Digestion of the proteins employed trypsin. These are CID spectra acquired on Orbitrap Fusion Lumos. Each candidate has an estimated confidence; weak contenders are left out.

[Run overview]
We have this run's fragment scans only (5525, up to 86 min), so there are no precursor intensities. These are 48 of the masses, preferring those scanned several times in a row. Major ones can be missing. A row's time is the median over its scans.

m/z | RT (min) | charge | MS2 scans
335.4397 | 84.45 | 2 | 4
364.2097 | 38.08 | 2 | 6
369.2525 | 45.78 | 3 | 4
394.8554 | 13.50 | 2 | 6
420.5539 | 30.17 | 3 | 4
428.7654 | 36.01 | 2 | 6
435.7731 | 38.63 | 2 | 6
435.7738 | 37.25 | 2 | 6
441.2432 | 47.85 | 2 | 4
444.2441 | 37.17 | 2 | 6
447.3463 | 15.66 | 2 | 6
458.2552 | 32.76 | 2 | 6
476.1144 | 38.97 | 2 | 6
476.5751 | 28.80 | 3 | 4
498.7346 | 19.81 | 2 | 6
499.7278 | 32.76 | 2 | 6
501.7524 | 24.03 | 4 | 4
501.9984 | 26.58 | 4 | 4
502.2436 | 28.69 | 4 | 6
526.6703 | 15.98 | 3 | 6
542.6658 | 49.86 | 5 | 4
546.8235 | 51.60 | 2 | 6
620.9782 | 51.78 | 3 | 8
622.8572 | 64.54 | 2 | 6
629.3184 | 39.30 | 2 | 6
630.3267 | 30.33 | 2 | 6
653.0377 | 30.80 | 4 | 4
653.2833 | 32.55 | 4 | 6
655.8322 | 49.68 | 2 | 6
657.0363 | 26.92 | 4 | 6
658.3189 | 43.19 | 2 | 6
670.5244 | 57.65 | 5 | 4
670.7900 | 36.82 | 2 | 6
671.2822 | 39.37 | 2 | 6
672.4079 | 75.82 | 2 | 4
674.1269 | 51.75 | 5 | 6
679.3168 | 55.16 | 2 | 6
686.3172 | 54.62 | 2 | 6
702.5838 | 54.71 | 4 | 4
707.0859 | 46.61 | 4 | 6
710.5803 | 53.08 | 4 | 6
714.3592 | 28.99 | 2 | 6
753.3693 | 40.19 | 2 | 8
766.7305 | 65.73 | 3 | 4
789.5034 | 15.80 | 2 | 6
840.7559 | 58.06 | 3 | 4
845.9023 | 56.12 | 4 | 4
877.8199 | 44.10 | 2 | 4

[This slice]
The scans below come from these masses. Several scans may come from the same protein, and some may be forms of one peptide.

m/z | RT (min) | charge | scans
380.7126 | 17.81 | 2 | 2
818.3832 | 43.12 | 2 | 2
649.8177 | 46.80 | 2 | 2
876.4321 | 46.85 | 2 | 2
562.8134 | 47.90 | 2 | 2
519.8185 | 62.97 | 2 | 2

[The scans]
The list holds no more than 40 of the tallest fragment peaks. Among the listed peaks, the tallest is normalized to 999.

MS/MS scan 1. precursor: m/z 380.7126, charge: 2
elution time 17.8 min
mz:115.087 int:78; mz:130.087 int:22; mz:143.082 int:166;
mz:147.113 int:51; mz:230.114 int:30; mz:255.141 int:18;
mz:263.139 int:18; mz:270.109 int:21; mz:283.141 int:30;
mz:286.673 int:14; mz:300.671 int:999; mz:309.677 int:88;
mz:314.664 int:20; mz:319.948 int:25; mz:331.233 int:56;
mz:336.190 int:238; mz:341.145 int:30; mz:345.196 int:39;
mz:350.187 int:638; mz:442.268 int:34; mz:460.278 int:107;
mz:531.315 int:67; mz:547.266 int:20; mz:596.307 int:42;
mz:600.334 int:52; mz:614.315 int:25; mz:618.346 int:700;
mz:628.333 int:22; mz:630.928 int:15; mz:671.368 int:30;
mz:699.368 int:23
Best candidate: AASAEAIK, almost certain
Explained peaks:
mz:115.087 int:78 = a2; mz:130.087 int:22 = y1-NH3; mz:143.082 int:166 = b2;
mz:147.113 int:51 = y1; mz:230.114 int:30 = b3; mz:255.141 int:18 = none;
mz:263.139 int:18 = none; mz:270.109 int:21 = none; mz:283.141 int:30 = b4-H2O;
mz:286.673 int:14 = none; mz:300.671 int:999 = y6-H2O^2; mz:309.677 int:88 = y6^2;
mz:314.664 int:20 = none; mz:319.948 int:25 = none; mz:331.233 int:56 = y3;
mz:336.190 int:238 = y7-H2O^2; mz:341.145 int:30 = none; mz:345.196 int:39 = y7^2;
mz:350.187 int:638 = none; mz:442.268 int:34 = y4-H2O; mz:460.278 int:107 = y4;
mz:531.315 int:67 = y5; mz:547.266 int:20 = none; mz:596.307 int:42 = b7-H2O;
mz:600.334 int:52 = y6-H2O; mz:614.315 int:25 = b7; mz:618.346 int:700 = y6;
mz:628.333 int:22 = none; mz:630.928 int:15 = none; mz:671.368 int:30 = y7-H2O;
mz:699.368 int:23 = none

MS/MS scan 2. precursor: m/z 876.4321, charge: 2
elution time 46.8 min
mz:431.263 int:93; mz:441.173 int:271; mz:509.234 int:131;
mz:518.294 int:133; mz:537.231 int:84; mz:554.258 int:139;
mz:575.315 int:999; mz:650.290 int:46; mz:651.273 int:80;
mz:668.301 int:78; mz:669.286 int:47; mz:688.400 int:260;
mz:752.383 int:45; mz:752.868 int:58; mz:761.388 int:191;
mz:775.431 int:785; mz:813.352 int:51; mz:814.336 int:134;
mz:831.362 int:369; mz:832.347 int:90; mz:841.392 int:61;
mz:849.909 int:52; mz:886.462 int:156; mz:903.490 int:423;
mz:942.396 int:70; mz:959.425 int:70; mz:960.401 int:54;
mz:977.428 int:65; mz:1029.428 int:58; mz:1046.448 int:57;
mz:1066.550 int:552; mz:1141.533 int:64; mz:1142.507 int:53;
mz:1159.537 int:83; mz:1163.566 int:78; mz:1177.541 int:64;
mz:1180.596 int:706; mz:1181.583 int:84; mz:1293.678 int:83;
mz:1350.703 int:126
Best candidate: ETGNGLNYQSIGSGGGIK, almost certain
Explained peaks:
mz:431.263 int:93 = y5; mz:441.173 int:271 = b5-H2O; mz:509.234 int:131 = none;
mz:518.294 int:133 = y6; mz:537.231 int:84 = none; mz:554.258 int:139 = b6-H2O;
mz:575.315 int:999 = y7; mz:650.290 int:46 = none; mz:651.273 int:80 = none;
mz:668.301 int:78 = b7-H2O; mz:669.286 int:47 = b7-NH3; mz:688.400 int:260 = y8;
mz:752.383 int:45 = y16-H2O^2; mz:752.868 int:58 = y16-NH3^2; mz:761.388 int:191 = y16^2;
mz:775.431 int:785 = y9; mz:813.352 int:51 = none; mz:814.336 int:134 = none;
mz:831.362 int:369 = b8-H2O; mz:832.347 int:90 = b8-NH3; mz:841.392 int:61 = none;
mz:849.909 int:52 = none; mz:886.462 int:156 = y10-NH3; mz:903.490 int:423 = y10;
mz:942.396 int:70 = none; mz:959.425 int:70 = b9-H2O; mz:960.401 int:54 = b9-NH3;
mz:977.428 int:65 = b9; mz:1029.428 int:58 = none; mz:1046.448 int:57 = b10-H2O;
mz:1066.550 int:552 = y11; mz:1141.533 int:64 = none; mz:1142.507 int:53 = none;
mz:1159.537 int:83 = b11-H2O; mz:1163.566 int:78 = y12-NH3; mz:1177.541 int:64 = b11;
mz:1180.596 int:706 = y12; mz:1181.583 int:84 = none; mz:1293.678 int:83 = y13;
mz:1350.703 int:126 = y14

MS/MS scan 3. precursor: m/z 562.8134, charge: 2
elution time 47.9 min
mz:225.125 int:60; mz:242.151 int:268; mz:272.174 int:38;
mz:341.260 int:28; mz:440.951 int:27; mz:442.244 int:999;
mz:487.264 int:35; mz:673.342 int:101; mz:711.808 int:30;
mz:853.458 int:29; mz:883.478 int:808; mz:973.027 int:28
Best candidate: LQPIWSQPR, almost certain
Explained peaks:
mz:225.125 int:60 = b2-NH3; mz:242.151 int:268 = b2; mz:272.174 int:38 = y2;
mz:341.260 int:28 = none; mz:440.951 int:27 = none; mz:442.244 int:999 = y7^2;
mz:487.264 int:35 = y4; mz:673.342 int:101 = y5; mz:711.808 int:30 = none;
mz:853.458 int:29 = b7; mz:883.478 int:808 = y7; mz:973.027 int:28 = none

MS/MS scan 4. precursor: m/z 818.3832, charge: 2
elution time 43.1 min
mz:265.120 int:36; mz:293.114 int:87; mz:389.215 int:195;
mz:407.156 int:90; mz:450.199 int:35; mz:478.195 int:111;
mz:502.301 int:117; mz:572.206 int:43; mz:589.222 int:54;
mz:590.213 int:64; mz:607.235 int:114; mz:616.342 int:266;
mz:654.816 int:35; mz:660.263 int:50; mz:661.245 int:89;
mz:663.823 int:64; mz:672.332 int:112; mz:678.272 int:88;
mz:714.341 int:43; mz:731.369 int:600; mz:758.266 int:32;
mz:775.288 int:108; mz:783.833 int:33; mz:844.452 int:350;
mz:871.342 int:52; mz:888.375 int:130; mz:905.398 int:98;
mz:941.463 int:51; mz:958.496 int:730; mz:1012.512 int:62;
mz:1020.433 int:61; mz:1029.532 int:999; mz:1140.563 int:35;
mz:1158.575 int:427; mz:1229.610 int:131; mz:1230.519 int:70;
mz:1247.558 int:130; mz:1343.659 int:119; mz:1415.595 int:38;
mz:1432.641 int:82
Best candidate: no peptide assigned

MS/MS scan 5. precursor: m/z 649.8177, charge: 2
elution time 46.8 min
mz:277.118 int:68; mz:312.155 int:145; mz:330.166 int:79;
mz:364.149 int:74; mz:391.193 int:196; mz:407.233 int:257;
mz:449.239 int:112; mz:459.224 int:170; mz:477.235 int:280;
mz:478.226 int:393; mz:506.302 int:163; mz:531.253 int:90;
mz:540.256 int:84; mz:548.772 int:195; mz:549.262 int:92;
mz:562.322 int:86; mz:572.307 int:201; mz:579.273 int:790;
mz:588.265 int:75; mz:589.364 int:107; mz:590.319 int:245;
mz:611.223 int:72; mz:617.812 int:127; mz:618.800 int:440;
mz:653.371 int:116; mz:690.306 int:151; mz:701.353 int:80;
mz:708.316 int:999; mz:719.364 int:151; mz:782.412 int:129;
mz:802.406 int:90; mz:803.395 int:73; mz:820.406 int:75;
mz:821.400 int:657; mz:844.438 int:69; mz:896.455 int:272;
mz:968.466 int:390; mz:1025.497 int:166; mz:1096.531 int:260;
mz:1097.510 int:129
Best candidate: LSEFLETSTDR selected as M+1, almost certain
Explained peaks:
mz:277.118 int:68 = EF internal; mz:312.155 int:145 = b3-H2O; mz:330.166 int:79 = b3;
mz:364.149 int:74 = SEF internal; mz:391.193 int:196 = y3; mz:407.233 int:257 = none;
mz:449.239 int:112 = a4; mz:459.224 int:170 = b4-H2O; mz:477.235 int:280 = b4;
mz:478.226 int:393 = y4; mz:506.302 int:163 = none; mz:531.253 int:90 = none;
mz:540.256 int:84 = y9-H2O^2; mz:548.772 int:195 = none; mz:549.262 int:92 = y9^2;
mz:562.322 int:86 = a5; mz:572.307 int:201 = b5-H2O; mz:579.273 int:790 = y5;
mz:588.265 int:75 = none; mz:589.364 int:107 = none; mz:590.319 int:245 = b5;
mz:611.223 int:72 = none; mz:617.812 int:127 = none; mz:618.800 int:440 = none;
mz:653.371 int:116 = none; mz:690.306 int:151 = y6-H2O; mz:701.353 int:80 = b6-H2O;
mz:708.316 int:999 = y6; mz:719.364 int:151 = b6; mz:782.412 int:129 = none;
mz:802.406 int:90 = b7-H2O; mz:803.395 int:73 = y7-H2O; mz:820.406 int:75 = b7;
mz:821.400 int:657 = y7; mz:844.438 int:69 = none; mz:896.455 int:272 = none;
mz:968.466 int:390 = y8; mz:1025.497 int:166 = none; mz:1096.531 int:260 = none;
mz:1097.510 int:129 = y9

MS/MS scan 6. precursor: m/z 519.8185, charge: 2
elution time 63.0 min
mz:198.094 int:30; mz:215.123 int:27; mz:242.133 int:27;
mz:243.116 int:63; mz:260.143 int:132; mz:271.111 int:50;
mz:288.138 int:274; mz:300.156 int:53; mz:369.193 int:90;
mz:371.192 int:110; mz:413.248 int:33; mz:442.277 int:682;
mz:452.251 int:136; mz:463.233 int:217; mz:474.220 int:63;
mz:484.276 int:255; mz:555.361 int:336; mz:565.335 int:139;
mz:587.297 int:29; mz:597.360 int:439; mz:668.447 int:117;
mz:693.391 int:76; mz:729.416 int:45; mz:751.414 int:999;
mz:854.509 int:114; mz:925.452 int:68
Best candidate: AIDALIPVGR[Methyl], highly likely
Explained peaks:
mz:198.094 int:30 = none; mz:215.123 int:27 = none; mz:242.133 int:27 = none;
mz:243.116 int:63 = none; mz:260.143 int:132 = none; mz:271.111 int:50 = none;
mz:288.138 int:274 = none; mz:300.156 int:53 = b3; mz:369.193 int:90 = none;
mz:371.192 int:110 = b4; mz:413.248 int:33 = none; mz:442.277 int:682 = y4;
mz:452.251 int:136 = none; mz:463.233 int:217 = none; mz:474.220 int:63 = none;
mz:484.276 int:255 = b5; mz:555.361 int:336 = y5; mz:565.335 int:139 = none;
mz:587.297 int:29 = none; mz:597.360 int:439 = b6; mz:668.447 int:117 = y6;
mz:693.391 int:76 = none; mz:729.416 int:45 = none; mz:751.414 int:999 = none;
mz:854.509 int:114 = y8; mz:925.452 int:68 = none

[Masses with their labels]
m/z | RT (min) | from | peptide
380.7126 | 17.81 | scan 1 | AASAEAIK
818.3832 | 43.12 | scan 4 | unassigned
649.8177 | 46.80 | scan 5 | LSEFLETSTDR selected as M+1
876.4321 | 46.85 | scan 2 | ETGNGLNYQSIGSGGGIK
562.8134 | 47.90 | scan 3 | LQPIWSQPR
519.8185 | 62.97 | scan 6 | AIDALIPVGR[Methyl]